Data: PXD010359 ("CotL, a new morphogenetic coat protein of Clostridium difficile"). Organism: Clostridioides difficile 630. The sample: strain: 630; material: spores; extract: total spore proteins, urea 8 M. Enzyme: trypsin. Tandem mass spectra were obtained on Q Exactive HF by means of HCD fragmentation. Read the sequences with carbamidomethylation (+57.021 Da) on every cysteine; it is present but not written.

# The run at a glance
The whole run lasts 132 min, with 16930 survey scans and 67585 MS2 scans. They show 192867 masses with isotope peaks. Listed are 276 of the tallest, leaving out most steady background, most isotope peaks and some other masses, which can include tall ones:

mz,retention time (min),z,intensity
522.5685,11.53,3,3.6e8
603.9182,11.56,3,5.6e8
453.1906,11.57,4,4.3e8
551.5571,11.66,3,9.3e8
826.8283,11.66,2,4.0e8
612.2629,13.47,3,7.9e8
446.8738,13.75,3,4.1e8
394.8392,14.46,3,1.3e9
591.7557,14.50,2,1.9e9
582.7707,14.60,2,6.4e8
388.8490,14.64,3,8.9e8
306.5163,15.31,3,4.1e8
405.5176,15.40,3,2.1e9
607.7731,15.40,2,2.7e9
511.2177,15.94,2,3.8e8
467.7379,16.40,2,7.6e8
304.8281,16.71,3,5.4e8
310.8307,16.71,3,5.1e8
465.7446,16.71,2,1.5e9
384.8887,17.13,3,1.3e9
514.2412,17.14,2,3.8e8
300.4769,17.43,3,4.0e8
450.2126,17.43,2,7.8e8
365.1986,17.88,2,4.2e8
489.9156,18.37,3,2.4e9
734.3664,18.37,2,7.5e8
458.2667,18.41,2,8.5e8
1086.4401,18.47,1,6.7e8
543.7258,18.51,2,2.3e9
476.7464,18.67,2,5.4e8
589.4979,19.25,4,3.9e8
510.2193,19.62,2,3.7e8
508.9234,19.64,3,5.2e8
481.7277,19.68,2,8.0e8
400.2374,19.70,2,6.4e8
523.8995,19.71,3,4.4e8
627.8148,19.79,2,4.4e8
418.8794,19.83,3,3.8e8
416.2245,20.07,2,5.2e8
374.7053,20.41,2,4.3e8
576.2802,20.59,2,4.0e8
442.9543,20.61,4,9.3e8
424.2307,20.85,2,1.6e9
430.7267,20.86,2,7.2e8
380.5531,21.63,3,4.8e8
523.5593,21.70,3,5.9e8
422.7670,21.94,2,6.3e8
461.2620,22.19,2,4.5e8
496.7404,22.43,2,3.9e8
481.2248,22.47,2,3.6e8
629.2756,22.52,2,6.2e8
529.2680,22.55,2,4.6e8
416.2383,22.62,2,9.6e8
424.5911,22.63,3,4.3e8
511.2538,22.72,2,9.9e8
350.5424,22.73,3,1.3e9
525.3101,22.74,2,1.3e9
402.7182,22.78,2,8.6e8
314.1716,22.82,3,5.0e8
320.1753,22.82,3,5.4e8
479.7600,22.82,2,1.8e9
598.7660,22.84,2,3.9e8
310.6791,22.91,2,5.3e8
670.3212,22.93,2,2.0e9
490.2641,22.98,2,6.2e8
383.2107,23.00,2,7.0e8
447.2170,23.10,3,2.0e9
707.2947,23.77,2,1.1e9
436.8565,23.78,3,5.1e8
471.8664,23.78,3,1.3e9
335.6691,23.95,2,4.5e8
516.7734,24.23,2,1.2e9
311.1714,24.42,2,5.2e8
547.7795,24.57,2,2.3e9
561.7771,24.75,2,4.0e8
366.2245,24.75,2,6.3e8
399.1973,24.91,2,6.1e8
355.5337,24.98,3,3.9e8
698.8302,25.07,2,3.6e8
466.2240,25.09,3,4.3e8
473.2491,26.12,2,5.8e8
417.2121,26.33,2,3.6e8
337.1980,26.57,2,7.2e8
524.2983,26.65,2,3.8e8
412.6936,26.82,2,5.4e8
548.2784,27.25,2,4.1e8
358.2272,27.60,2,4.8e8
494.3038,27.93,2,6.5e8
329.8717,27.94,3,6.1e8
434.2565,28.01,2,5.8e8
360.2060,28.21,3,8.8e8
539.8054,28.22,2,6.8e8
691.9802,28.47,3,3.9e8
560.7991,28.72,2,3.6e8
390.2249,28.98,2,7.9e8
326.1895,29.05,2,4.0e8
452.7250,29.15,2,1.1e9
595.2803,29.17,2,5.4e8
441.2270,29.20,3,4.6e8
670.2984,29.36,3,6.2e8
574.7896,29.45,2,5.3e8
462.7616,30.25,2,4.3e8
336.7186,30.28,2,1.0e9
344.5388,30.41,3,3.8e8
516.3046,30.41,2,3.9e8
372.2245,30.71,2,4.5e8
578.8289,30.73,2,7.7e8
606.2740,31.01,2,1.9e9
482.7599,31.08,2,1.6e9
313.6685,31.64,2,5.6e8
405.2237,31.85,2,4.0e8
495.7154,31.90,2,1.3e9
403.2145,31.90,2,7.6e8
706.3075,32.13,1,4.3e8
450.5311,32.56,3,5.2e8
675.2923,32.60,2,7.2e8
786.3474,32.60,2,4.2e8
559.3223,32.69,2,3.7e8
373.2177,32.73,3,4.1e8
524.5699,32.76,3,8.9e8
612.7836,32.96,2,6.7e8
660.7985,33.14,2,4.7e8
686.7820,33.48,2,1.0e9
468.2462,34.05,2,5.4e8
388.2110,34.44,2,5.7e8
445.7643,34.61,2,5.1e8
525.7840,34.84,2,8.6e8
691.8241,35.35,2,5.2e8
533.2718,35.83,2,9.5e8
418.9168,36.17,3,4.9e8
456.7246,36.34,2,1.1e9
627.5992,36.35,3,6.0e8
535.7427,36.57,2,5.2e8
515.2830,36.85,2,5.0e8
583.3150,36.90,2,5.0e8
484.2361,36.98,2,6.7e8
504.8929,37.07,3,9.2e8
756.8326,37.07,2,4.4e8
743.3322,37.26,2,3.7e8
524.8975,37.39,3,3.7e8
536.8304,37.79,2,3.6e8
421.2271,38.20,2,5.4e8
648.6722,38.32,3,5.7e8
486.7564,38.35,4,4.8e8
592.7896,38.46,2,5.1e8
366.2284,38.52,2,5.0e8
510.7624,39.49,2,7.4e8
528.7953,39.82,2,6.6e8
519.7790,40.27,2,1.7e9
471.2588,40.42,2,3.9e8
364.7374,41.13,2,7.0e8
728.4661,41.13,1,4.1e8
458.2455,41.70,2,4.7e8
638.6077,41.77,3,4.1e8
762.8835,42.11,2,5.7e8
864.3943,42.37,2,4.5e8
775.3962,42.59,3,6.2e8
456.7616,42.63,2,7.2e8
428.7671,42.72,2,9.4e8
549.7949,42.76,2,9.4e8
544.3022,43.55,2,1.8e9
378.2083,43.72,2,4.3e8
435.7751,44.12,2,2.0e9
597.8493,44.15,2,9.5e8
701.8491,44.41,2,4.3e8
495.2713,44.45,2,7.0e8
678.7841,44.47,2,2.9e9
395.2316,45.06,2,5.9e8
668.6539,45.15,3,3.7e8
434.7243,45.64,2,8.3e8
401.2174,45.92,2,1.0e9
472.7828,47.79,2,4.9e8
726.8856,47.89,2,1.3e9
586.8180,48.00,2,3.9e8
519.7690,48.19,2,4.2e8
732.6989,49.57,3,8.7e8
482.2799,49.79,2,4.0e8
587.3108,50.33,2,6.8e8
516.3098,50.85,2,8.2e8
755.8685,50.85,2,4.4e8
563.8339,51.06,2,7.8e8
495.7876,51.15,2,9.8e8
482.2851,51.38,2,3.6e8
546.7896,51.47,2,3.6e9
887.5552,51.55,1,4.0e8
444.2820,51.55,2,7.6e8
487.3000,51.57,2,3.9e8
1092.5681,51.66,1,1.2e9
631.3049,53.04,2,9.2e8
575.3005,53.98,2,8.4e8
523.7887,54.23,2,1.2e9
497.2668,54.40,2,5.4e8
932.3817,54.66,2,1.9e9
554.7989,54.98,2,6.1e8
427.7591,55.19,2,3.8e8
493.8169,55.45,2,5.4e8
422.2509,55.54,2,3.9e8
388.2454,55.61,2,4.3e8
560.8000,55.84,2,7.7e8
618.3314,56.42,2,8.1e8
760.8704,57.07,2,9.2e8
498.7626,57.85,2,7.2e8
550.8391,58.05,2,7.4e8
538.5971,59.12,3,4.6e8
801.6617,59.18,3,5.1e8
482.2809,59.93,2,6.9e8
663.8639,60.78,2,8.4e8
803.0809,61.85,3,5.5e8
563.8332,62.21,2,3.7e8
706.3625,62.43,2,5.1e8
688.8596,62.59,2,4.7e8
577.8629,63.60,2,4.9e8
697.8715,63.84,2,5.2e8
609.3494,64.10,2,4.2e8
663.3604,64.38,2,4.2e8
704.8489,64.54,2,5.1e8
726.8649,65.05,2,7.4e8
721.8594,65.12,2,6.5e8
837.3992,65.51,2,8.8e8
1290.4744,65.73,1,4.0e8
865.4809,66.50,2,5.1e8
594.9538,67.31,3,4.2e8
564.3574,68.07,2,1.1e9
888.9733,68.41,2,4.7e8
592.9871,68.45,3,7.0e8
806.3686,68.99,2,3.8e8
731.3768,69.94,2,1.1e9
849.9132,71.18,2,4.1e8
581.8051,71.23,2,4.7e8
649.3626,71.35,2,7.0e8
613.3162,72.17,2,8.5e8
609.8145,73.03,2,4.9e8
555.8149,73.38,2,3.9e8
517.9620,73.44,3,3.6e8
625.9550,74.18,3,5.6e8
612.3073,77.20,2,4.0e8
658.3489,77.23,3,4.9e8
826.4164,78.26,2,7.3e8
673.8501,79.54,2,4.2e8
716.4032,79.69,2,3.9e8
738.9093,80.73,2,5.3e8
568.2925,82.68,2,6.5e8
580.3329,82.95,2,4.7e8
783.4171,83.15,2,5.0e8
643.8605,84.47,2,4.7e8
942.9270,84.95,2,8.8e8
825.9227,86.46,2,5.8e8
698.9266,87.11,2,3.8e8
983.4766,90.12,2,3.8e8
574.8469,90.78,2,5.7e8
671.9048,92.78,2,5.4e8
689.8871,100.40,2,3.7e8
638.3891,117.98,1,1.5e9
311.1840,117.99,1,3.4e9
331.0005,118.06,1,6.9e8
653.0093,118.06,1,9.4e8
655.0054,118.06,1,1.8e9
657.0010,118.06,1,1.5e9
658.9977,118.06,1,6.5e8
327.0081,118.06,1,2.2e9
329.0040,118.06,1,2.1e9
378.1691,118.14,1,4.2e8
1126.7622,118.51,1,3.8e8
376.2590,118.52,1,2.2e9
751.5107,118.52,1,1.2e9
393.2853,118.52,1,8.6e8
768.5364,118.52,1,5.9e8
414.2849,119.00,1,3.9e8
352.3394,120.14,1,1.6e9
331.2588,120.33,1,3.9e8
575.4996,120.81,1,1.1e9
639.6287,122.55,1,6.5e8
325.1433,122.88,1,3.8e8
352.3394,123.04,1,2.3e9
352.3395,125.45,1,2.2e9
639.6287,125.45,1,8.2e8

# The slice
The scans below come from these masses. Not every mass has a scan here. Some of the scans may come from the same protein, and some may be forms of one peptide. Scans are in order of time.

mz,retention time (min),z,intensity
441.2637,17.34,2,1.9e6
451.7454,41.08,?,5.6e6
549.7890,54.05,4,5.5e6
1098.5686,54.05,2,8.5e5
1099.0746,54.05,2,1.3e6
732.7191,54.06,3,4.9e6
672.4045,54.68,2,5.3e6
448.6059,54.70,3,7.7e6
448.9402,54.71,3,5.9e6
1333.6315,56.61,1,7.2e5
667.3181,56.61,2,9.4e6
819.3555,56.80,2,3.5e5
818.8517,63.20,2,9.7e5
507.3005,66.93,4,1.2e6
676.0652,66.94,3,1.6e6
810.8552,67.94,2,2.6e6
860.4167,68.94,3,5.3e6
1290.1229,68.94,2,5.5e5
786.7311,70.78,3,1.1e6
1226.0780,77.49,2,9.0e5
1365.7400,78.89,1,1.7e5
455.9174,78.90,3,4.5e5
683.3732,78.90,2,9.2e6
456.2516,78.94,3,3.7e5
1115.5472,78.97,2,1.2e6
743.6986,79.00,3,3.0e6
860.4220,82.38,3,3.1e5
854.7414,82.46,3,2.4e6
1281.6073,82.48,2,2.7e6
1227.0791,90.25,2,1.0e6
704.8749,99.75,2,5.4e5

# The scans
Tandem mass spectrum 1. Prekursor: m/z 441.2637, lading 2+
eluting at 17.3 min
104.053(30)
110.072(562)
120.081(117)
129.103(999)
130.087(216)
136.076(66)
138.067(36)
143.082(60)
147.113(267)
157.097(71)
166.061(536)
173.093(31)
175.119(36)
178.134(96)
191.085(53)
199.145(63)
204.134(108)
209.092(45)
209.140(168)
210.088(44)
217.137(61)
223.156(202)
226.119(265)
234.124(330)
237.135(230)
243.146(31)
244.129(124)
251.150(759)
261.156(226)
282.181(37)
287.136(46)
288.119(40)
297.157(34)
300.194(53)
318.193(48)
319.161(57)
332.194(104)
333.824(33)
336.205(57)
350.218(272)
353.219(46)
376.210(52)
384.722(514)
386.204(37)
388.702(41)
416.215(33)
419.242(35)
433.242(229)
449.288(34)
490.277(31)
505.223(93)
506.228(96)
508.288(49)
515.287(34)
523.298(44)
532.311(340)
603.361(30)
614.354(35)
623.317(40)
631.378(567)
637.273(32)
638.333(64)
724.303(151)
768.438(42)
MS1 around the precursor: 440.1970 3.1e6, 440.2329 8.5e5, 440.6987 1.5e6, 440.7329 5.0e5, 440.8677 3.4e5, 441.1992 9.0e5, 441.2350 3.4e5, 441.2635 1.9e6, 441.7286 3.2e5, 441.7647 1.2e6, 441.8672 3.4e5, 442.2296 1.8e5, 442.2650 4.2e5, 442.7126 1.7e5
Peaks accounted for:
Imm-H	110.07
y1-H2O	129.10
y1-NH3	130.09
y1	147.11
internal TA	173.09
internal VV	199.15
internal HV-CO	209.14
a2	223.16
internal HV	237.14
y2-H2O	243.15
y2-NH3	244.13
b2	251.15
y2	261.16
internal VVT-H2O	282.18
internal TAN	287.14
internal VVT	300.19
y3	332.19
internal HVV	336.21
b3	350.22
y7-NH3 2+	376.21
y7 2+	384.72
internal VTAN	386.20
y4-NH3	416.22
y4	433.24
b4	449.29
y5-NH3	515.29
y5	532.31
b6-H2O	603.36
y6-NH3	614.35
y6	631.38
y7	768.44
Match: IHVVTANK
Confidence: 99%
Protein: Homoserine dehydrogenase (hom2, Q186D4)

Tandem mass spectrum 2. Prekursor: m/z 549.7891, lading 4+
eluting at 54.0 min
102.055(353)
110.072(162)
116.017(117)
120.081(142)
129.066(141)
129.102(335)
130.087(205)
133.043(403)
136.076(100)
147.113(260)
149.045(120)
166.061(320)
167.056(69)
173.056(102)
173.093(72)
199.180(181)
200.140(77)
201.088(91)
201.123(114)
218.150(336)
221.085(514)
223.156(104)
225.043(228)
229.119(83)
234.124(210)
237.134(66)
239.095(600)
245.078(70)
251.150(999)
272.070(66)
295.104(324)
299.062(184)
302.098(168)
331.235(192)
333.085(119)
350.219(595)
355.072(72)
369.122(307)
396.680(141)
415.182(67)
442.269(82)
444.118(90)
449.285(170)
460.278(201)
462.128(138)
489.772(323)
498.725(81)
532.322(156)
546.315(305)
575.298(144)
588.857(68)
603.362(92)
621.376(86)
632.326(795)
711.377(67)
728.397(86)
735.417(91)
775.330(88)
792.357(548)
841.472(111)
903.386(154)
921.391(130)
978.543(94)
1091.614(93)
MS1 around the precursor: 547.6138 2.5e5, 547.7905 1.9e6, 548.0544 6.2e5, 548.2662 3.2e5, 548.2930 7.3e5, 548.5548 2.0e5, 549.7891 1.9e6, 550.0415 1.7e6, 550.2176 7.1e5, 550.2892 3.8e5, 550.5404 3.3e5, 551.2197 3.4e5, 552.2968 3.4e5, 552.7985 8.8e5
Compared with scan 1, the neutral mass is about 1314.61 Da heavier. Shared peaks include scan 1's b2, b3, b4 and y1.
Peaks accounted for:
Imm-E	102.06
Imm-H	110.07
y1-H2O	129.10
y1-NH3	130.09
Imm-C(cam)	133.04
y1	147.11
internal GD	173.06
internal TA	173.09
y2-H2O	200.14
internal AE	201.09
y2-NH3	201.12
y2	218.15
a2	223.16
internal DL	229.12
internal HV	237.13
internal DE	245.08
b2	251.15
internal GDE	302.10
y3	331.24
internal CGD	333.09
b3	350.22
y7 2+	396.68
internal GDEL	415.18
y4-H2O	442.27
b4	449.29
y4	460.28
internal ECGD	462.13
b9 2+	489.77
b5-H2O	532.32
b10 2+	546.32
y5	575.30
b6-H2O	603.36
b6	621.38
y6	632.33
b7	735.42
y7-NH3	775.33
y7	792.36
y8-H2O	903.39
y8	921.39
b9	978.54
b10	1091.61
Match: IHVVTANKDLLAECGDELAK
Confidence: 99%
Protein: Homoserine dehydrogenase (hom2, Q186D4)

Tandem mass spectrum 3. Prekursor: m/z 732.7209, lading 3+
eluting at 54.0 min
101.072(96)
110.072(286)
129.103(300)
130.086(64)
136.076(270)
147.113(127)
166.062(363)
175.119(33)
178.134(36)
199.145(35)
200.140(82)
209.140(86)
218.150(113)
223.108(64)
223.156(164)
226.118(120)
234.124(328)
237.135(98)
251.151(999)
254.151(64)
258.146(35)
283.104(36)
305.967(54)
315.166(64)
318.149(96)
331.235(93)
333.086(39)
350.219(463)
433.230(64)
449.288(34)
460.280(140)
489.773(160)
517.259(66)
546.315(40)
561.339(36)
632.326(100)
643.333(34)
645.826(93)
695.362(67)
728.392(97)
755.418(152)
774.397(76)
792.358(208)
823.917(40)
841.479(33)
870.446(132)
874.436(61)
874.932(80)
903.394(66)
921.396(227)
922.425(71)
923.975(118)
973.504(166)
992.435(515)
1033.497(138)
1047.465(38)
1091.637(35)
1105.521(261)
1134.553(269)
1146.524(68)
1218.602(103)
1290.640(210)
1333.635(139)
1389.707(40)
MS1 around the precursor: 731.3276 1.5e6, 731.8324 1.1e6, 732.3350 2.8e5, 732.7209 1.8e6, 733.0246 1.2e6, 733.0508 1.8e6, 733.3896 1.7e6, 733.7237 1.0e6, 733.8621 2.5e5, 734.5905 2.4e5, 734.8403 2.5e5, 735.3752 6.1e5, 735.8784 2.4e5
The same neutral mass as scan 2, at another charge and at about the same time. Recurring here: scan 2's b10 2+, y1, y2, y3, y4, y6, y7 and y8.
Peaks accounted for:
Imm-H	110.07
y1-H2O	129.10
y1-NH3	130.09
y1	147.11
internal VV	199.15
y2-H2O	200.14
internal HV-CO	209.14
y2	218.15
a2	223.16
internal HV	237.14
b2	251.15
y3	331.24
internal CGD	333.09
b3	350.22
b4	449.29
y4	460.28
b9 2+	489.77
b10 2+	546.32
y6	632.33
b14-NH3 2+	774.40
y7	792.36
y16 2+	874.44
y16 2+ M+1	874.93
y8-H2O	903.39
y8	921.40
y17 2+	923.98
y18 2+	973.50
y9	992.44
y10	1105.52
y11	1218.60
y12	1333.64
Match: IHVVTANKDLLAECGDELAK
Confidence: 90%
Protein: Homoserine dehydrogenase (hom2, Q186D4)

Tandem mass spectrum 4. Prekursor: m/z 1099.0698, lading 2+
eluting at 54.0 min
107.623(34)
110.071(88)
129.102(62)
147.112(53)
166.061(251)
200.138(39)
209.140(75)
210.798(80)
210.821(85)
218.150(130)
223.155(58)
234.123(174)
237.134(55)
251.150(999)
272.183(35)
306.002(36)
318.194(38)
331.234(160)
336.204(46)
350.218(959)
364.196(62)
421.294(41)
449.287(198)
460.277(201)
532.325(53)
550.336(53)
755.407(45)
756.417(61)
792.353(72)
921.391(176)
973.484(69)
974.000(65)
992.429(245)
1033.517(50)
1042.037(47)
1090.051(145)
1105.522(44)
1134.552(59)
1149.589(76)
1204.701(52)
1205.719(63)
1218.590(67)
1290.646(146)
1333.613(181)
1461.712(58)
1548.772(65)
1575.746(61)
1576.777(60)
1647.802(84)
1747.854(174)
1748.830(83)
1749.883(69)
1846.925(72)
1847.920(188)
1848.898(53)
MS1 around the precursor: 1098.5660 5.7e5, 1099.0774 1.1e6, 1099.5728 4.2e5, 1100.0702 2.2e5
Peaks accounted for:
Imm-H	110.07
y1-H2O	129.10
y1	147.11
y2-H2O	200.14
internal HV-CO	209.14
y2	218.15
a2	223.16
internal HV	237.13
b2	251.15
y3	331.23
internal HVV	336.20
b3	350.22
a4	421.29
b4	449.29
y4	460.28
b5-H2O	532.33
b5	550.34
y7	792.35
y8	921.39
y18 2+	973.48
y9	992.43
y19-NH3 2+	1033.52
y19 2+	1042.04
precursor-NH3 2+	1090.05
y10	1105.52
b11	1204.70
y11	1218.59
y12	1333.61
y13	1461.71
y14	1575.75
y16	1747.85
y17	1846.93
b17-H2O	1847.92
b17-NH3	1848.90
Match: IHVVTANKDLLAECGDELAK isolated at M+1
Confidence: 99%
Protein: Homoserine dehydrogenase (hom2, Q186D4)

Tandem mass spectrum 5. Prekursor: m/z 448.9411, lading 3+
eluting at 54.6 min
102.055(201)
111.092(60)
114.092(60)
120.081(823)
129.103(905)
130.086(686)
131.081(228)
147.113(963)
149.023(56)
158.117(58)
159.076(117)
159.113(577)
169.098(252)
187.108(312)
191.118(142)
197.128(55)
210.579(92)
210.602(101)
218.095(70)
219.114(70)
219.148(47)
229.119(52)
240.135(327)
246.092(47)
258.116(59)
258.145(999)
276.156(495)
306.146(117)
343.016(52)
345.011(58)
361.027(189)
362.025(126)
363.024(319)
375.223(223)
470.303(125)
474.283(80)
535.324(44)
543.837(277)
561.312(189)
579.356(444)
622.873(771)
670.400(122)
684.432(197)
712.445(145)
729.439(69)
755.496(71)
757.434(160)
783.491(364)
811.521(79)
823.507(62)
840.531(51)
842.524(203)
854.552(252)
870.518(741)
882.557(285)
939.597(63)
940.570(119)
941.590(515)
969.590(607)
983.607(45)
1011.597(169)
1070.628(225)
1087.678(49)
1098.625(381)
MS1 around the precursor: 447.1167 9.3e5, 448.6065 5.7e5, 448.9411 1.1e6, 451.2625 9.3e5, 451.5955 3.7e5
Peaks accounted for:
Imm-E	102.06
Imm-F	120.08
y1-H2O	129.10
y1-NH3	130.09
internal SA-CO	131.08
y1	147.11
internal SA	159.08
a2	159.11
b2-H2O	169.10
b2	187.11
internal AF-CO	191.12
internal PV	197.13
internal AF	219.11
internal VE	229.12
b3-H2O	240.14
b3	258.15
y2	276.16
internal SAF	306.15
y3	375.22
y8 2+	470.30
internal AFVR	474.28
y9-NH3 2+	535.32
y9 2+	543.84
y10 2+	579.36
y11 2+	622.87
y6	684.43
a7	729.44
b7	757.43
y7-NH3	823.51
y7	840.53
y8	939.60
a9	941.59
b9	969.59
Match: VSAFVRPVLVEK isolated at M+1
Confidence: 98%
Protein: Homoserine dehydrogenase (hom2, Q186D4)

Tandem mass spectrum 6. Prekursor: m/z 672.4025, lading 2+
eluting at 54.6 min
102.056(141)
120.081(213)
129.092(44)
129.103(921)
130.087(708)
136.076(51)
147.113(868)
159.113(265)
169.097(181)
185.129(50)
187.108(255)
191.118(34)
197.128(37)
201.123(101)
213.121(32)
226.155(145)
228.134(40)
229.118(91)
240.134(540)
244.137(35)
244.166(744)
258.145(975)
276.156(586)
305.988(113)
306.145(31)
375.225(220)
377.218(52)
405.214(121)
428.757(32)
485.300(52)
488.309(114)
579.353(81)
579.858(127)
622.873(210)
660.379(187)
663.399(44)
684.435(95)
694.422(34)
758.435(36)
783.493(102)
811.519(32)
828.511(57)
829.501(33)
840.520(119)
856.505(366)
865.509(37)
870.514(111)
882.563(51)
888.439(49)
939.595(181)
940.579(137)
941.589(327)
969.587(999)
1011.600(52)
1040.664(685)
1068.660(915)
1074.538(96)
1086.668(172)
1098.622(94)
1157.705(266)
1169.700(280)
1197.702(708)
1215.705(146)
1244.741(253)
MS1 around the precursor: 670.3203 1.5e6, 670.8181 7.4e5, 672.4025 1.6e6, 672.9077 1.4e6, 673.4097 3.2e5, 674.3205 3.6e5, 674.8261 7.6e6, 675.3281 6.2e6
Peaks accounted for:
Imm-E	102.06
Imm-F	120.08
y1-H2O	129.10
y1-NH3	130.09
y1	147.11
a2	159.11
b2-H2O	169.10
b2	187.11
internal PV	197.13
internal VE-CO	201.12
internal VE	229.12
b3-H2O	240.13
b3	258.15
y2	276.16
internal SAF	306.15
y3	375.23
a4	377.22
b4	405.21
b8 2+	428.76
b9 2+	485.30
y4	488.31
y10 2+	579.35
y11 2+	622.87
b6	660.38
precursor-H2O 2+	663.40
y6	684.44
a8	828.51
b8	856.51
y8	939.60
a9	941.59
b9	969.59
a10	1040.66
b10	1068.66
y9	1086.67
y10	1157.71
a11	1169.70
b11	1197.70
y11	1244.74
Match: VSAFVRPVLVEK
Confidence: 99%
Protein: Homoserine dehydrogenase (hom2, Q186D4)

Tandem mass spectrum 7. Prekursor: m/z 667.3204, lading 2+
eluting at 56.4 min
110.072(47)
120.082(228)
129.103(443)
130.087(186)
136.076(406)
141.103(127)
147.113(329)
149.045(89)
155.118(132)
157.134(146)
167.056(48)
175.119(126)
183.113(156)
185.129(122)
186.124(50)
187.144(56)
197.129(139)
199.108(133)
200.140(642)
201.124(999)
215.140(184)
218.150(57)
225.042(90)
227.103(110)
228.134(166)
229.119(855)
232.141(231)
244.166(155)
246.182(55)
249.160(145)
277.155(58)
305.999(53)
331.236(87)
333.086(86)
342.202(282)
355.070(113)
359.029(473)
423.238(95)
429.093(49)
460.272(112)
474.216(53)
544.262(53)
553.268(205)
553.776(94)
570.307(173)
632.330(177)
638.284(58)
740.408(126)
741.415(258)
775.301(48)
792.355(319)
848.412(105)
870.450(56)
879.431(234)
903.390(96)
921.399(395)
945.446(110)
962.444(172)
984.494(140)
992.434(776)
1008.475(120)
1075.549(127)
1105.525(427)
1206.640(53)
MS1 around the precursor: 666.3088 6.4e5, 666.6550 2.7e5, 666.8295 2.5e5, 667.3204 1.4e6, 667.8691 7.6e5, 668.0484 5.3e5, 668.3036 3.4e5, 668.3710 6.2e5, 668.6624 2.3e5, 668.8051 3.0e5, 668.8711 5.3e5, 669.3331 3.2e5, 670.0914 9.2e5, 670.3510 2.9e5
Compared with scan 2, the neutral mass is about 862.50 Da lighter. Shared peaks include scan 2's y1, y2, y3, y4, y6, y7 and y8. Shifted by that mass: scan 2's b10 to 229.12 (b2 here).
Peaks accounted for:
y1-H2O	129.10
y1-NH3	130.09
y1	147.11
internal LA-CO	157.13
internal LA	185.13
y2-H2O	200.14
a2	201.12
y2	218.15
b2	229.12
y3	331.24
internal CGD	333.09
b3	342.20
y4	460.27
y10-H2O 2+	544.26
y10 2+	553.27
y6	632.33
y7	792.36
y8-H2O	903.39
y8	921.40
y9	992.43
y10	1105.53
Match: DLLAECGDELAK
Confidence: 99%
Protein: Homoserine dehydrogenase (hom2, Q186D4)
Looks chimeric with: KGSSDYPINLLK (2+, m/z 667.87): b2 186.12, b6 638.28, b8 848.41, b10 1075.55, y11 1206.64

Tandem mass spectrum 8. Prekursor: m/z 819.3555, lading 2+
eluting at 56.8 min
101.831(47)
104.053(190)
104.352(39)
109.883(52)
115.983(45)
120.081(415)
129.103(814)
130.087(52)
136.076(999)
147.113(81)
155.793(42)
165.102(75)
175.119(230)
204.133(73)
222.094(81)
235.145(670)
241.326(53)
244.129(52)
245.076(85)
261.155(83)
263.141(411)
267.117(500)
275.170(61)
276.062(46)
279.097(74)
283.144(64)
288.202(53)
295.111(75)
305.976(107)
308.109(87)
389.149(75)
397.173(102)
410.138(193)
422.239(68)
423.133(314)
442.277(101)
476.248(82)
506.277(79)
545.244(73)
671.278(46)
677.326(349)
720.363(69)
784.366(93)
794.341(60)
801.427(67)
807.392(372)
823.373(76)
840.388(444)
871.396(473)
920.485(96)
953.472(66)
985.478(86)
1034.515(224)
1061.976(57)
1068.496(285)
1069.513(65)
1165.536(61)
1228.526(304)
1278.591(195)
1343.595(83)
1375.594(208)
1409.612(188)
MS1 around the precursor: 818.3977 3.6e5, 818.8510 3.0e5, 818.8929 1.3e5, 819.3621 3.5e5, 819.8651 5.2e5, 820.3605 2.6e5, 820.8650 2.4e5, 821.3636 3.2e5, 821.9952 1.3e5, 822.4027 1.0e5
Peaks accounted for:
Imm-M	104.05
Imm-Y	136.08
y1	175.12
a2	267.12
y2	288.20
b2	295.11
b3	410.14
y4-CH4SO	442.28
y4	506.28
y6-CH4SO	720.36
y6	784.37
y7	871.40
y8-CH4SO	920.49
y11-CH4SO	1278.59
Match: MYDENLSYDM[+15.9949]ALR isolated at M+1
Confidence: 85%
Protein: Homoserine dehydrogenase (hom2, Q186D4)

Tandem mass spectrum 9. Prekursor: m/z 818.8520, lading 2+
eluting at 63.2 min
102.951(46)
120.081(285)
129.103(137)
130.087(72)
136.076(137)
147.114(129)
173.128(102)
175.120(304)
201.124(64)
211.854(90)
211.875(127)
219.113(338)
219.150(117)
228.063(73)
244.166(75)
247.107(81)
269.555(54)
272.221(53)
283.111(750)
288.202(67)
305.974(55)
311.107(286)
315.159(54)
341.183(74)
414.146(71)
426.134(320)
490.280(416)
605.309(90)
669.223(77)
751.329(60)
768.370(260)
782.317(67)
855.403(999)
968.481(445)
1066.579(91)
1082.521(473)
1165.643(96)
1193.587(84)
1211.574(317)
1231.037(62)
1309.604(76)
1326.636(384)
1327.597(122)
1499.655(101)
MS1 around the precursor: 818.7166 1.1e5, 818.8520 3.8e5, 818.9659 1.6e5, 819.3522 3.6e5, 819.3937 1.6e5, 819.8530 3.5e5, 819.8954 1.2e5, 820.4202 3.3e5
Peaks accounted for:
Imm-Y	136.08
internal LS-CO	173.13
y1	175.12
internal LS	201.12
b2-CH4SO	247.11
a2	283.11
y2	288.20
b2	311.11
b3	426.13
y4	490.28
y5	605.31
b5	669.22
y6	768.37
y7	855.40
y8	968.48
y9	1082.52
y10	1211.57
Match: M[+15.9949]YDENLSYDMALR
Confidence: 99%
Protein: Homoserine dehydrogenase (hom2, Q186D4)

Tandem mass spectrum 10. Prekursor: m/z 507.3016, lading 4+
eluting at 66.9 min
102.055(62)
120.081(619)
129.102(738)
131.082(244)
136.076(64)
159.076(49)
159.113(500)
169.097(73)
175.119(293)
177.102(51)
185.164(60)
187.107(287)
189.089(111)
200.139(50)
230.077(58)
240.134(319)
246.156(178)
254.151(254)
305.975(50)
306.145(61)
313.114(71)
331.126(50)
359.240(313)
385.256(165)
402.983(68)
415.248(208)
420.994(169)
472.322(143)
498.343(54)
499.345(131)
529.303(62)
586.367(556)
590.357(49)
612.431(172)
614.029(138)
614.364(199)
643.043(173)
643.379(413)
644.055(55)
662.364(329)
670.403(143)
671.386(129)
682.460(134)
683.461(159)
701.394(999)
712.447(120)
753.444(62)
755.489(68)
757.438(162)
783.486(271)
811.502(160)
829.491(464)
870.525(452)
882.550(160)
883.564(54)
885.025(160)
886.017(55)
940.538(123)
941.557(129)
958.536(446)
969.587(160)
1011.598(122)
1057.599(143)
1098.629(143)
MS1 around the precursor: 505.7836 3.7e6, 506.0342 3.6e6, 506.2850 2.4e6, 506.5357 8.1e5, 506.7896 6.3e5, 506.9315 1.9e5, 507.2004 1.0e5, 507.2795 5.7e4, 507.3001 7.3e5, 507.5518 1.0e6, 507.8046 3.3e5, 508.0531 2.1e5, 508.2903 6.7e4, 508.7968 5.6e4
Compared with scan 6, this peptide measures about 682.39 Da heavier. Recurring here: scan 6's b2 and b9. Moved by the same mass: scan 6's y1 to 829.49 (y7 here), y2 to 958.54 (y8 here), y3 to 1057.60 (y9 here).
Peaks accounted for:
Imm-E	102.06
Imm-F	120.08
internal SA-CO	131.08
internal SA	159.08
a2	159.11
b2-H2O	169.10
y1	175.12
b2	187.11
internal DN	230.08
b3-H2O	240.13
y2	246.16
internal SAF	306.15
y3	359.24
y7 2+	415.25
y4	472.32
y9 2+	529.30
y5	586.37
y15 3+	590.36
y16 3+	614.03
y16 3+ M+1	614.36
y17 3+	643.04
y6	701.39
y13-NH3 2+	753.44
b7	757.44
y7	829.49
y15 2+	885.03
y8	958.54
b9	969.59
y9	1057.60
Match: VSAFVRPVLVEKDNILAR
Confidence: 98%
Protein: Homoserine dehydrogenase (hom2, Q186D4)

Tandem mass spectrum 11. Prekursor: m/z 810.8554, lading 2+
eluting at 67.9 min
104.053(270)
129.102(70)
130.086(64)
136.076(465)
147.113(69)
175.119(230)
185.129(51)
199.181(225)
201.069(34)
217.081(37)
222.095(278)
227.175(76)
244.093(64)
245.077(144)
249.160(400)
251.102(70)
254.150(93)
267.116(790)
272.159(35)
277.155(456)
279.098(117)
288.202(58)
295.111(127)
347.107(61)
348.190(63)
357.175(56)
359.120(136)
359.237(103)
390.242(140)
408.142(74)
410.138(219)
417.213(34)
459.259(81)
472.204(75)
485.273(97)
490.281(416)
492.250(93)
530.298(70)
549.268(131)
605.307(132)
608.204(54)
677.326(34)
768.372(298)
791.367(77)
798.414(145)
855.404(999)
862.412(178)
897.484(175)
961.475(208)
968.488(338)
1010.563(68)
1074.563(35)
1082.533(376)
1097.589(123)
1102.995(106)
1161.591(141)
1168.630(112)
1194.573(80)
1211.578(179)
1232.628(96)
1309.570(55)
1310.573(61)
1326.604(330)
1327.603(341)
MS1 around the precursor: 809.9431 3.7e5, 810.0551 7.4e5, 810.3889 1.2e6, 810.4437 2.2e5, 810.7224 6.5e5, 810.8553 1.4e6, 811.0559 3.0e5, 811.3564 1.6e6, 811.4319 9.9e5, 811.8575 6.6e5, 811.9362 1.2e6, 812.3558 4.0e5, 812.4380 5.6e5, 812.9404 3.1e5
Against scan 9, this peptide measures about 15.99 Da lighter. Shared peaks include scan 9's y2, y4, y5, y6, y7, y8, y9 and y10. Moved by the same mass: that scan's b2 to 295.11, b3 to 410.14.
Peaks accounted for:
Imm-M	104.05
Imm-Y	136.08
y1	175.12
internal AL	185.13
internal DE-CO	217.08
internal EN	244.09
internal DE	245.08
internal SY	251.10
a2	267.12
internal YD	279.10
y2	288.20
b2	295.11
internal ENL	357.18
internal DEN	359.12
y3	359.24
internal YDE	408.14
b3	410.14
internal DENL	472.20
y4	490.28
y5	605.31
y6	768.37
y7	855.40
y8	968.49
y9	1082.53
y10	1211.58
y11-NH3	1309.57
y11-NH3 M+1	1310.57
y11	1326.60
y11 M+1	1327.60
Match: MYDENLSYDMALR
Confidence: 99%
Protein: Homoserine dehydrogenase (hom2, Q186D4)
Looks chimeric with: LYIASIVANQGPTM[+15.9949]K (2+, m/z 811.43): y1 147.11, b2 277.16, b3 390.24, y4 492.25, y5 549.27, y6 677.33, y7 791.37, y8 862.41, y9 961.48, y10 1074.56, y11 1161.59, y12 1232.63

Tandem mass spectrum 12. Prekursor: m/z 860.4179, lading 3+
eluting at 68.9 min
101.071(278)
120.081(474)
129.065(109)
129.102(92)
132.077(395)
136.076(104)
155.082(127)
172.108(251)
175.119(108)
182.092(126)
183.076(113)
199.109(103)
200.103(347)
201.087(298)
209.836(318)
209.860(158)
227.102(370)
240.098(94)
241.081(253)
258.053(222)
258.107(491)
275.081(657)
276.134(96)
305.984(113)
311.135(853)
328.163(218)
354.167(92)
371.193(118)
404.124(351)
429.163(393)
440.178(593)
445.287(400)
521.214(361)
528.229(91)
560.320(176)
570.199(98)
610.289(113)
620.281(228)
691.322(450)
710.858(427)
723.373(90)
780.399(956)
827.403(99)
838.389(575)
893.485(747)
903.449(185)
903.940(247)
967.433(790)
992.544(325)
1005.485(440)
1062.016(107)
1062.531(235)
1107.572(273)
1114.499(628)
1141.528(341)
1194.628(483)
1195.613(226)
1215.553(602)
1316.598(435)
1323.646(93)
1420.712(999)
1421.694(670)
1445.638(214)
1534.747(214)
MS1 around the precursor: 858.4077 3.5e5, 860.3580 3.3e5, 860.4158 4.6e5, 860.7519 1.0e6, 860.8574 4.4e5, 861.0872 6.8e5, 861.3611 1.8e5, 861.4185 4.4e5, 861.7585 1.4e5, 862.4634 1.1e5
Peaks accounted for:
a1	101.07
Imm-F	120.08
y1-H2O	129.10
Imm-Y	136.08
a2	172.11
b2-H2O	182.09
b2-NH3	183.08
internal PE-CO	199.11
b2	200.10
internal AE	201.09
internal PE	227.10
internal QE-H2O	240.10
internal QE	258.11
internal GFA	276.13
b3-NH3	311.14
b3	328.16
internal QEL	371.19
internal PESD	429.16
b4-NH3	440.18
y4	445.29
internal PESDV	528.23
y5	560.32
b6-NH3	610.29
y13 2+	710.86
y6	723.37
y7	780.40
b8-H2O	827.40
y8	893.49
y17 2+	903.45
y9	992.54
y19 2+	1005.49
y20 2+	1062.02
y10	1107.57
b11-H2O	1141.53
y11	1194.63
y12	1323.65
y13	1420.71
y14	1534.75
Match: QAQELGFAEANPESDVLGYDAARK
Confidence: 99%
Protein: Homoserine dehydrogenase (hom2, Q186D4)

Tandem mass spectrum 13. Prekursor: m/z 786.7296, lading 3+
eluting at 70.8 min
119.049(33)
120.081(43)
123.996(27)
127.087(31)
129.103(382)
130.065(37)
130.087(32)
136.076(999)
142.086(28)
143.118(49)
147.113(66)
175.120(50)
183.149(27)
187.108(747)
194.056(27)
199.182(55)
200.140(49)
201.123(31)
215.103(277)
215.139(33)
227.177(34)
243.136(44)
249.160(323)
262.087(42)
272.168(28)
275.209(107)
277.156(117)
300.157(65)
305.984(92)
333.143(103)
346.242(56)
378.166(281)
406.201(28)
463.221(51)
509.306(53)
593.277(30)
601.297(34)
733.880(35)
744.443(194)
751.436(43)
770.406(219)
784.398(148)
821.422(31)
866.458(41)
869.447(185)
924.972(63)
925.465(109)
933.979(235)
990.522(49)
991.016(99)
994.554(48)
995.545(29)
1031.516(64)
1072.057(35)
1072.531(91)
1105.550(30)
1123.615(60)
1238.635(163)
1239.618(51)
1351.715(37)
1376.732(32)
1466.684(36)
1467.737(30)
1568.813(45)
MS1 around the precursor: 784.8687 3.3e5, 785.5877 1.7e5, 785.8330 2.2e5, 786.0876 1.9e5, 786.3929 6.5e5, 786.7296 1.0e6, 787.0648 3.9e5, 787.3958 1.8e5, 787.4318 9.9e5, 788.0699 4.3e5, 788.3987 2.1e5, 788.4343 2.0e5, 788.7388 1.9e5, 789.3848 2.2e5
Peaks accounted for:
y1-H2O	129.10
y1-NH3	130.09
Imm-Y	136.08
y1	147.11
a2	187.11
internal AK	200.14
b2	215.10
internal IT	215.14
internal LE	243.14
internal YL-CO	249.16
y2	275.21
internal YL	277.16
internal LEG	300.16
y3	346.24
b3	378.17
internal YLE	406.20
internal YLEG	463.22
y4	509.31
y12 2+	733.88
y6	751.44
y13 2+	784.40
y7	866.46
y15 2+	869.45
y16-H2O 2+	924.97
y16-NH3 2+	925.47
y16 2+	933.98
y17 2+	990.52
y17 2+ M+1	991.02
y8	994.55
y18 2+	1072.06
y9	1123.62
y10	1238.64
y11	1351.72
Match: DVYLEGITDIDEKDIEYAKK isolated at M+1
Confidence: 99%
Protein: Homoserine dehydrogenase (hom2, Q186D4)

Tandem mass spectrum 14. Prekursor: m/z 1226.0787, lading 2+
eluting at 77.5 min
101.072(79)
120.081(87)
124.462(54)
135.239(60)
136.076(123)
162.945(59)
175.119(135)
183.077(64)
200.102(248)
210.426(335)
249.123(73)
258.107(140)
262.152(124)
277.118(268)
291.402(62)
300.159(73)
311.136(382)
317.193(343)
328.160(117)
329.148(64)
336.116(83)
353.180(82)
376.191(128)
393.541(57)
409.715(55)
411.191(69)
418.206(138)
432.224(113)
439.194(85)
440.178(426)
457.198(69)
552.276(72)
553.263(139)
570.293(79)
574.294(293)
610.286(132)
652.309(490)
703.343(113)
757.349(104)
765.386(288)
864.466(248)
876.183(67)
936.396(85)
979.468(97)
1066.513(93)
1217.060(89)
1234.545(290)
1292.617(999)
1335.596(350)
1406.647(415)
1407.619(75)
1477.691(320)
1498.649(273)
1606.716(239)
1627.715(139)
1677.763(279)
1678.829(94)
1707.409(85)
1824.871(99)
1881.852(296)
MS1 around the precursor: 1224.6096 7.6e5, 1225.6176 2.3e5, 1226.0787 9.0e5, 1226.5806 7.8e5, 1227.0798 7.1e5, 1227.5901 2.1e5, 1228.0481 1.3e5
Against scan 12, this peptide measures about 128.09 Da lighter. Recurring here: that scan's b2 and b3. Moved by the same mass: scan 12's y4 to 317.19 (y3 here), y5 to 432.22 (y4 here), y7 to 652.31 (y6 here), y8 to 765.39 (y7 here), y9 to 864.47 (y8 here).
Peaks accounted for:
a1	101.07
Imm-F	120.08
Imm-Y	136.08
y1	175.12
b2-NH3	183.08
b2	200.10
internal QE	258.11
b3-NH3	311.14
y3	317.19
b3	328.16
internal GYD	336.12
y4	432.22
b4-H2O	439.19
b4-NH3	440.18
b4	457.20
b5-H2O	552.28
b5-NH3	553.26
b5	570.29
b6-NH3	610.29
y6	652.31
b7-NH3	757.35
y7	765.39
y8	864.47
y9	979.47
y10	1066.51
precursor-H2O 2+	1217.06
y12	1292.62
y13	1406.65
y14	1477.69
y15	1606.72
y16	1677.76
y17	1824.87
y18	1881.85
Match: QAQELGFAEANPESDVLGYDAAR
Confidence: 99%
Protein: Homoserine dehydrogenase (hom2, Q186D4)
Looks chimeric with: EFVYDGLEYTSCGNLEGVQDR (2+, m/z 1226.04): b2 277.12, y3 418.21, y5 574.29, y11 1234.55, y12 1335.60, y13 1498.65

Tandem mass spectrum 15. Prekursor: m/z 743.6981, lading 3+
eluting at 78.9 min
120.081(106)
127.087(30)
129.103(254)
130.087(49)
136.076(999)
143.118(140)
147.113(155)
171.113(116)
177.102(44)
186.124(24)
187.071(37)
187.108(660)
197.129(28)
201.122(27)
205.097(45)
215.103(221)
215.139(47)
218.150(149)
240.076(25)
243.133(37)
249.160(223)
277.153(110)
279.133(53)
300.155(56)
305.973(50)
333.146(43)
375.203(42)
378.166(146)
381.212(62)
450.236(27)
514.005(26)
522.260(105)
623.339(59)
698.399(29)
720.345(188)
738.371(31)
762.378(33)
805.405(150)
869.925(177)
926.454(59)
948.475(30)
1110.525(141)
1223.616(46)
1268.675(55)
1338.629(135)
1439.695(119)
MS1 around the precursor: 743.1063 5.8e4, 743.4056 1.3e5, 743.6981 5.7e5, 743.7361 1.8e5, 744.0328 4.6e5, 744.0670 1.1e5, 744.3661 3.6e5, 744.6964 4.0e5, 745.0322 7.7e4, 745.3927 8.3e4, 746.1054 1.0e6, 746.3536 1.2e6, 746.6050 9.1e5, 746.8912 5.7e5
Peaks accounted for:
y1-H2O	129.10
y1-NH3	130.09
Imm-Y	136.08
internal GI-CO	143.12
y1	147.11
internal GI	171.11
internal EG	187.07
a2	187.11
internal IT-H2O	197.13
y2-NH3	201.12
b2	215.10
internal IT	215.14
y2	218.15
internal LE	243.13
internal YL-CO	249.16
internal YL	277.15
internal LEG	300.16
b3	378.17
y3	381.21
y5	623.34
y12 2+	720.35
y6	738.37
y14 2+	805.41
y15 2+	869.93
y16 2+	926.45
y9	1110.53
y10	1223.62
y11	1338.63
y12	1439.70
Match: DVYLEGITDIDEKDIEYAK
Confidence: 99%
Protein: Homoserine dehydrogenase (hom2, Q186D4)

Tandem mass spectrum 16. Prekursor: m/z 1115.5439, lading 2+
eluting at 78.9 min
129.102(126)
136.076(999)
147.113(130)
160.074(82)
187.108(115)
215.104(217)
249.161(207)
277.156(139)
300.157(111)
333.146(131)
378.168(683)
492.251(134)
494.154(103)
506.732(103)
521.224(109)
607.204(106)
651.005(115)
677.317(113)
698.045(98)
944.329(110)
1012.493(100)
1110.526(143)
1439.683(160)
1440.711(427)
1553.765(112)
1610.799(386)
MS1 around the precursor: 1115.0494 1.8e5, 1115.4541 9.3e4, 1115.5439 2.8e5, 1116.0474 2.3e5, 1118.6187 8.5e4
Peaks accounted for:
y1-H2O	129.10
Imm-Y	136.08
y1	147.11
a2	187.11
b2	215.10
internal YL-CO	249.16
internal YL	277.16
internal LEG	300.16
b3	378.17
y4-H2O	492.25
internal DIEY	521.22
b6	677.32
y9	1110.53
Match: DVYLEGITDIDEKDIEYAK isolated at M+1
Confidence: 90%
Protein: Homoserine dehydrogenase (hom2, Q186D4)

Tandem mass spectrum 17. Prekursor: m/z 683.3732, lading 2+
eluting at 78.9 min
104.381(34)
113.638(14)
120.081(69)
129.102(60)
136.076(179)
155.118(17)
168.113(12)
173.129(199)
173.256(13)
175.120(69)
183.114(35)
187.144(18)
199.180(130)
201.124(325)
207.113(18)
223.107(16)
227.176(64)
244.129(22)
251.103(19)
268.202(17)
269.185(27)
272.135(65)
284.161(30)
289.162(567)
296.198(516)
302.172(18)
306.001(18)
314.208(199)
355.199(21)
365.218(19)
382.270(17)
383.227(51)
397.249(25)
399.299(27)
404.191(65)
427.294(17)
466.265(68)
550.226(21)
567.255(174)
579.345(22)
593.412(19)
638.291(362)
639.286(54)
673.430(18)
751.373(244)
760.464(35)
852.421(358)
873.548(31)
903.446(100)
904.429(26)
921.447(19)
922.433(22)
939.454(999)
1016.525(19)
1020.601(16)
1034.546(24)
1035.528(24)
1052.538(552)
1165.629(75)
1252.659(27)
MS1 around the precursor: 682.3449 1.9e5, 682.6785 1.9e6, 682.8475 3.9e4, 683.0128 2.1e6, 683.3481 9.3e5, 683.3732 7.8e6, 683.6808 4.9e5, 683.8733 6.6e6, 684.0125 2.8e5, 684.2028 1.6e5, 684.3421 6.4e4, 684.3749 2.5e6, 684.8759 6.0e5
Peaks accounted for:
Imm-Y	136.08
a2	173.13
y1	175.12
b2-H2O	183.11
internal IL-CO	199.18
b2	201.12
internal IL	227.18
y2-NH3	272.14
internal LST-H2O	284.16
y2	289.16
b3-H2O	296.20
internal LST	302.17
b3	314.21
a4	399.30
y3	404.19
b4	427.29
y4-NH3	550.23
y4	567.26
y5	638.29
y6	751.37
y7	852.42
y8-H2O	921.45
y8-NH3	922.43
y8	939.45
y9	1052.54
y10	1165.63
y11	1252.66
Match: LSILSTLAYDNR
Confidence: 99%
Protein: Homoserine dehydrogenase (hom2, Q186D4)

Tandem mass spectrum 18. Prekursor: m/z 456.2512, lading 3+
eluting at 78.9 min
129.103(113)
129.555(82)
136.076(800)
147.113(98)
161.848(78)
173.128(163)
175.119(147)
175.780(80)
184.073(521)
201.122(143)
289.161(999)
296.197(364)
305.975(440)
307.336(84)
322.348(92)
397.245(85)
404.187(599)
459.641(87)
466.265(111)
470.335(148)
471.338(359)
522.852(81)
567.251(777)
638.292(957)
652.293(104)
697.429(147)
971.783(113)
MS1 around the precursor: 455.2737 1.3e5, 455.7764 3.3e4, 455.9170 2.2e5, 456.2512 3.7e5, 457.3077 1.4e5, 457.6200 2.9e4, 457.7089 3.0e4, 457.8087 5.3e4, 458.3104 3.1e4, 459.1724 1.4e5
Peaks accounted for:
Imm-Y	136.08
a2	173.13
y1	175.12
b2	201.12
y2	289.16
b3-H2O	296.20
y3	404.19
y4	567.25
y5	638.29
Match: LSILSTLAYDNR isolated at M+1
Confidence: 99%
Protein: Homoserine dehydrogenase (hom2, Q186D4)

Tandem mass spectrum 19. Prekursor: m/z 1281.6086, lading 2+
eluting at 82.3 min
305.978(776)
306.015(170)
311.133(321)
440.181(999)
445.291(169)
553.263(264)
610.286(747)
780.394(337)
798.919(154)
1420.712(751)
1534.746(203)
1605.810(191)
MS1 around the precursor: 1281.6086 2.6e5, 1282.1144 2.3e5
Against scan 12, this peptide measures about 17.03 Da lighter. The peaks in common include that scan's y4, y7, y13 and y14. Shifted by that mass: that scan's b3 to 311.13.
Peaks accounted for:
b3	311.13
b4	440.18
y4	445.29
b5	553.26
b6	610.29
y7	780.39
y13	1420.71
y14	1534.75
y15	1605.81
Match: [-17.0265]-QAQELGFAEANPESDVLGYDAARK
Confidence: 90%
Protein: Homoserine dehydrogenase (hom2, Q186D4)

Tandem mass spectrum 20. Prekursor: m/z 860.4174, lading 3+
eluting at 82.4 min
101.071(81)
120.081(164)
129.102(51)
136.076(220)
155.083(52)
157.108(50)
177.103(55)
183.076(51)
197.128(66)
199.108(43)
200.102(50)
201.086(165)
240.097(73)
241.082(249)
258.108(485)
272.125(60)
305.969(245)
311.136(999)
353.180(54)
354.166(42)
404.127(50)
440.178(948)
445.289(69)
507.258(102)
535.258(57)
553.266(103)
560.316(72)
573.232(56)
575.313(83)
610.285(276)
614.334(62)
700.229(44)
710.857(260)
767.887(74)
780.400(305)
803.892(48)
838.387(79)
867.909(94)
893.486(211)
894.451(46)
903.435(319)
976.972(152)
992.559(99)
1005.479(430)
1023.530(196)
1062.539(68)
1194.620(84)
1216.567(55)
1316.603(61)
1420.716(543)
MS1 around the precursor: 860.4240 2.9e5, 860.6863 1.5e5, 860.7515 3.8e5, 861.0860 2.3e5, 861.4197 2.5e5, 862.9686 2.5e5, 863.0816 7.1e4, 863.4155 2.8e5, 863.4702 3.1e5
The same precursor as scan 12, but 14 min later. Recurring here: that scan's y7, y8, y9, y11, y13, y13 2+, y17 2+ and y19 2+.
Peaks accounted for:
a1	101.07
Imm-F	120.08
y1-H2O	129.10
Imm-Y	136.08
b2-NH3	183.08
b2	200.10
internal AE	201.09
internal QE-H2O	240.10
internal QE	258.11
internal AEA	272.13
b3-NH3	311.14
b4-NH3	440.18
y4	445.29
b5-NH3	553.27
y5	560.32
b6-NH3	610.29
y13 2+	710.86
y14 2+	767.89
y7	780.40
y16 2+	867.91
y8	893.49
y17 2+	903.44
y18 2+	976.97
y9	992.56
y19 2+	1005.48
y11	1194.62
y13	1420.72
Match: QAQELGFAEANPESDVLGYDAARK
Confidence: 99%
Protein: Homoserine dehydrogenase (hom2, Q186D4)

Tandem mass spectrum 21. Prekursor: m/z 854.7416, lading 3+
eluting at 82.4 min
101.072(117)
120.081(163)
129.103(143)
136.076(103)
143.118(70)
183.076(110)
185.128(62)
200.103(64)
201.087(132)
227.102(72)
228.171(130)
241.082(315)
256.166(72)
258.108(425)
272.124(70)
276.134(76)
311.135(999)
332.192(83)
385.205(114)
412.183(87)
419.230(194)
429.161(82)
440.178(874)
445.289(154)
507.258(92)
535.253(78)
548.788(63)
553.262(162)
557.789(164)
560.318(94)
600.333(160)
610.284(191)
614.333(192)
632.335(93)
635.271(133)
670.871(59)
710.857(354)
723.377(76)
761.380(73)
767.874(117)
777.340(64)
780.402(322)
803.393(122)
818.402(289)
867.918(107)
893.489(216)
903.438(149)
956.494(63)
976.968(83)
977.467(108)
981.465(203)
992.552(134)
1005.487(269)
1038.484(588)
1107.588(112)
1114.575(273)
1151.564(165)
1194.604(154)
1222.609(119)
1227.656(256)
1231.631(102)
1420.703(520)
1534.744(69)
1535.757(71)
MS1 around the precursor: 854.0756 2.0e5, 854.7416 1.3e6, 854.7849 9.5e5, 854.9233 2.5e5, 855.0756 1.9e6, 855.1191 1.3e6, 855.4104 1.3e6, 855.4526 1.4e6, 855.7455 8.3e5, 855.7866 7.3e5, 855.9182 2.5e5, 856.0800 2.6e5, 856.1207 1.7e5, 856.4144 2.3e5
Same neutral mass as scan 19, at another charge and at about the same time. Recurring here: that scan's b3, b4, b5, b6, y4, y7, y13 and y14.
Peaks accounted for:
Imm-Q	101.07
Imm-F	120.08
y1-H2O	129.10
Imm-Y	136.08
b2	183.08
internal AQ	200.10
internal AE	201.09
internal PE	227.10
internal QE	258.11
internal AEA	272.12
internal GFA	276.13
b3	311.14
a4	412.18
internal PESD	429.16
b4	440.18
y4	445.29
b5-H2O	535.25
b5	553.26
y5	560.32
b6	610.28
y13 2+	710.86
y6	723.38
y14 2+	767.87
y7	780.40
y15 2+	803.39
y16 2+	867.92
y8	893.49
y17 2+	903.44
y18 2+	976.97
y18 2+ M+1	977.47
y9	992.55
y19 2+	1005.49
y10	1107.59
y11	1194.60
y13	1420.70
y14	1534.74
y14 M+1	1535.76
Match: [-17.0265]-QAQELGFAEANPESDVLGYDAARK
Confidence: 99%
Protein: Homoserine dehydrogenase (hom2, Q186D4)
Looks chimeric with: LGINSDKEVTGIIAIGYGENVSNAK (3+, m/z 854.78): y3 332.19, y6 632.34, y7 761.38, y8 818.40, y9 981.47, y10 1038.48, b11 1114.58, y11 1151.56, y12 1222.61, b12 1227.66

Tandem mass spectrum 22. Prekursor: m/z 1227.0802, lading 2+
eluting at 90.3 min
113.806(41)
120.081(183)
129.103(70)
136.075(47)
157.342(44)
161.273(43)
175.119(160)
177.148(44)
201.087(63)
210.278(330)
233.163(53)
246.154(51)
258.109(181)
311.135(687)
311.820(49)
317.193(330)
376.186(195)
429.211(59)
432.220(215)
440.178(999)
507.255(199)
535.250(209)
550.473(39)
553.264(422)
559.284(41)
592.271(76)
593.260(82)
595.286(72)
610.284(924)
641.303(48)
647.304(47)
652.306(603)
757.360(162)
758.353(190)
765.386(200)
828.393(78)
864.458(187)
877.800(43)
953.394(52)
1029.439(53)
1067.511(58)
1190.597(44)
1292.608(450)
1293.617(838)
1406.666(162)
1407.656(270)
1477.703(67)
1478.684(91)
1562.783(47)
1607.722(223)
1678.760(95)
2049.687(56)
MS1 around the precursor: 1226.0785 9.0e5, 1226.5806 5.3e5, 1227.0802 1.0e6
Peaks accounted for:
Imm-F	120.08
Imm-Y	136.08
y1	175.12
internal AE	201.09
y2	246.15
internal QE	258.11
b3-NH3	311.14
y3	317.19
y4	432.22
b4-NH3	440.18
b5-NH3	553.26
y5	595.29
b6-NH3	610.28
y6	652.31
b7-NH3	757.36
y7	765.39
b8-NH3	828.39
y8	864.46
y12	1292.61
y12 M+1	1293.62
y13	1407.66
y14	1478.68
y15	1607.72
y16	1678.76
Match: QAQELGFAEAN[+0.9840]PESDVLGYDAAR isolated at M+1
Confidence: 75%
Also possible: QAQELGFAEANPESDVLGYDAAR isolated at M+2, 15%
The 1 Da shift has two readings: isotope or deamidation.
Protein: Homoserine dehydrogenase (hom2, Q186D4)

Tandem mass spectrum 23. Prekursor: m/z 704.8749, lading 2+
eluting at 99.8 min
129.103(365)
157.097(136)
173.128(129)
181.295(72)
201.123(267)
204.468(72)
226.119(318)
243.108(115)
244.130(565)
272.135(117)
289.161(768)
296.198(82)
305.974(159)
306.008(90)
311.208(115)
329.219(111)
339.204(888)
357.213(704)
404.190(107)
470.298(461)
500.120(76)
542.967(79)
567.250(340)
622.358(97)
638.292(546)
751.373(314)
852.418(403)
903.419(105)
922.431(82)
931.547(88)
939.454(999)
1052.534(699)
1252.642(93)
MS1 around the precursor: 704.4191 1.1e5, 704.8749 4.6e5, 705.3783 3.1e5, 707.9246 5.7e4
Relative to scan 17, the neutral mass is about 43.00 Da heavier. Shared peaks include that scan's y3, y4, y5, y6, y7, y8, y9 and y11. Shifted by that mass: scan 17's b2 to 244.13, b3 to 357.21, b4 to 470.30.
Peaks accounted for:
a1	129.10
b1	157.10
internal SI-CO	173.13
internal SI	201.12
b2-H2O	226.12
b2	244.13
y2-NH3	272.14
y2	289.16
a3	329.22
b3-H2O	339.20
b3	357.21
y3	404.19
b4	470.30
y4	567.25
y5	638.29
y6	751.37
y7	852.42
y8-NH3	922.43
y8	939.45
y9	1052.53
y11	1252.64
Match: [+43.0058]-LSILSTLAYDNR
Confidence: 90%
Protein: Homoserine dehydrogenase (hom2, Q186D4)

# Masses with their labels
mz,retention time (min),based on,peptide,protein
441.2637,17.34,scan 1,IHVVTANK,hom2
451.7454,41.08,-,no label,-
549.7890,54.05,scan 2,IHVVTANKDLLAECGDELAK,hom2
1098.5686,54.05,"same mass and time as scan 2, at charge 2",IHVVTANKDLLAECGDELAK,hom2
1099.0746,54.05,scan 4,IHVVTANKDLLAECGDELAK isolated at M+1,hom2
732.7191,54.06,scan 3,IHVVTANKDLLAECGDELAK,hom2
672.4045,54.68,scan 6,VSAFVRPVLVEK,hom2
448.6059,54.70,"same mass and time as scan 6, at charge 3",VSAFVRPVLVEK,hom2
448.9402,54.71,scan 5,VSAFVRPVLVEK isolated at M+1,hom2
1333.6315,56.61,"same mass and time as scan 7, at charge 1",DLLAECGDELAK,hom2
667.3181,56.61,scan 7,DLLAECGDELAK,hom2
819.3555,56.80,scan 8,MYDENLSYDM[+15.9949]ALR isolated at M+1,hom2
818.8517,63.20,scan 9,M[+15.9949]YDENLSYDMALR,hom2
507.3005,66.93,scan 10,VSAFVRPVLVEKDNILAR,hom2
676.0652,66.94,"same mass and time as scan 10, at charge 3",VSAFVRPVLVEKDNILAR,hom2
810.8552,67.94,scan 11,MYDENLSYDMALR,hom2
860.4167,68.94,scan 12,QAQELGFAEANPESDVLGYDAARK,hom2
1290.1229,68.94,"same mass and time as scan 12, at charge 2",QAQELGFAEANPESDVLGYDAARK,hom2
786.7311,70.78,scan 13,DVYLEGITDIDEKDIEYAKK isolated at M+1,hom2
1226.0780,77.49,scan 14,QAQELGFAEANPESDVLGYDAAR,hom2
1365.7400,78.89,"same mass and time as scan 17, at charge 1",LSILSTLAYDNR,hom2
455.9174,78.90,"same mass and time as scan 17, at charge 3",LSILSTLAYDNR,hom2
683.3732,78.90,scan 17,LSILSTLAYDNR,hom2
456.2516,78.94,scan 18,LSILSTLAYDNR isolated at M+1,hom2
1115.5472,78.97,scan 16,DVYLEGITDIDEKDIEYAK isolated at M+1,hom2
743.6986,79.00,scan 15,DVYLEGITDIDEKDIEYAK,hom2
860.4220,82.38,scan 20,QAQELGFAEANPESDVLGYDAARK,hom2
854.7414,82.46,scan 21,[-17.0265]-QAQELGFAEANPESDVLGYDAARK,hom2
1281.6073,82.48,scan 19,[-17.0265]-QAQELGFAEANPESDVLGYDAARK,hom2
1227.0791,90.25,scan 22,QAQELGFAEAN[+0.9840]PESDVLGYDAAR isolated at M+1 (uncertain),hom2
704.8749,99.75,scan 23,[+43.0058]-LSILSTLAYDNR,hom2

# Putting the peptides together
- Scans 1, 2, 3, 4, 5, 6, 7, 8, 9, 10, 11, 12, 13, 14, 15, 16, 17, 18, 19, 20, 21, 22 and 23: 11 peptides of Homoserine dehydrogenase (hom2, Q186D4). These scans cover residues 91-110, 162-210, 215-234 and 252-269 of its 405 residues.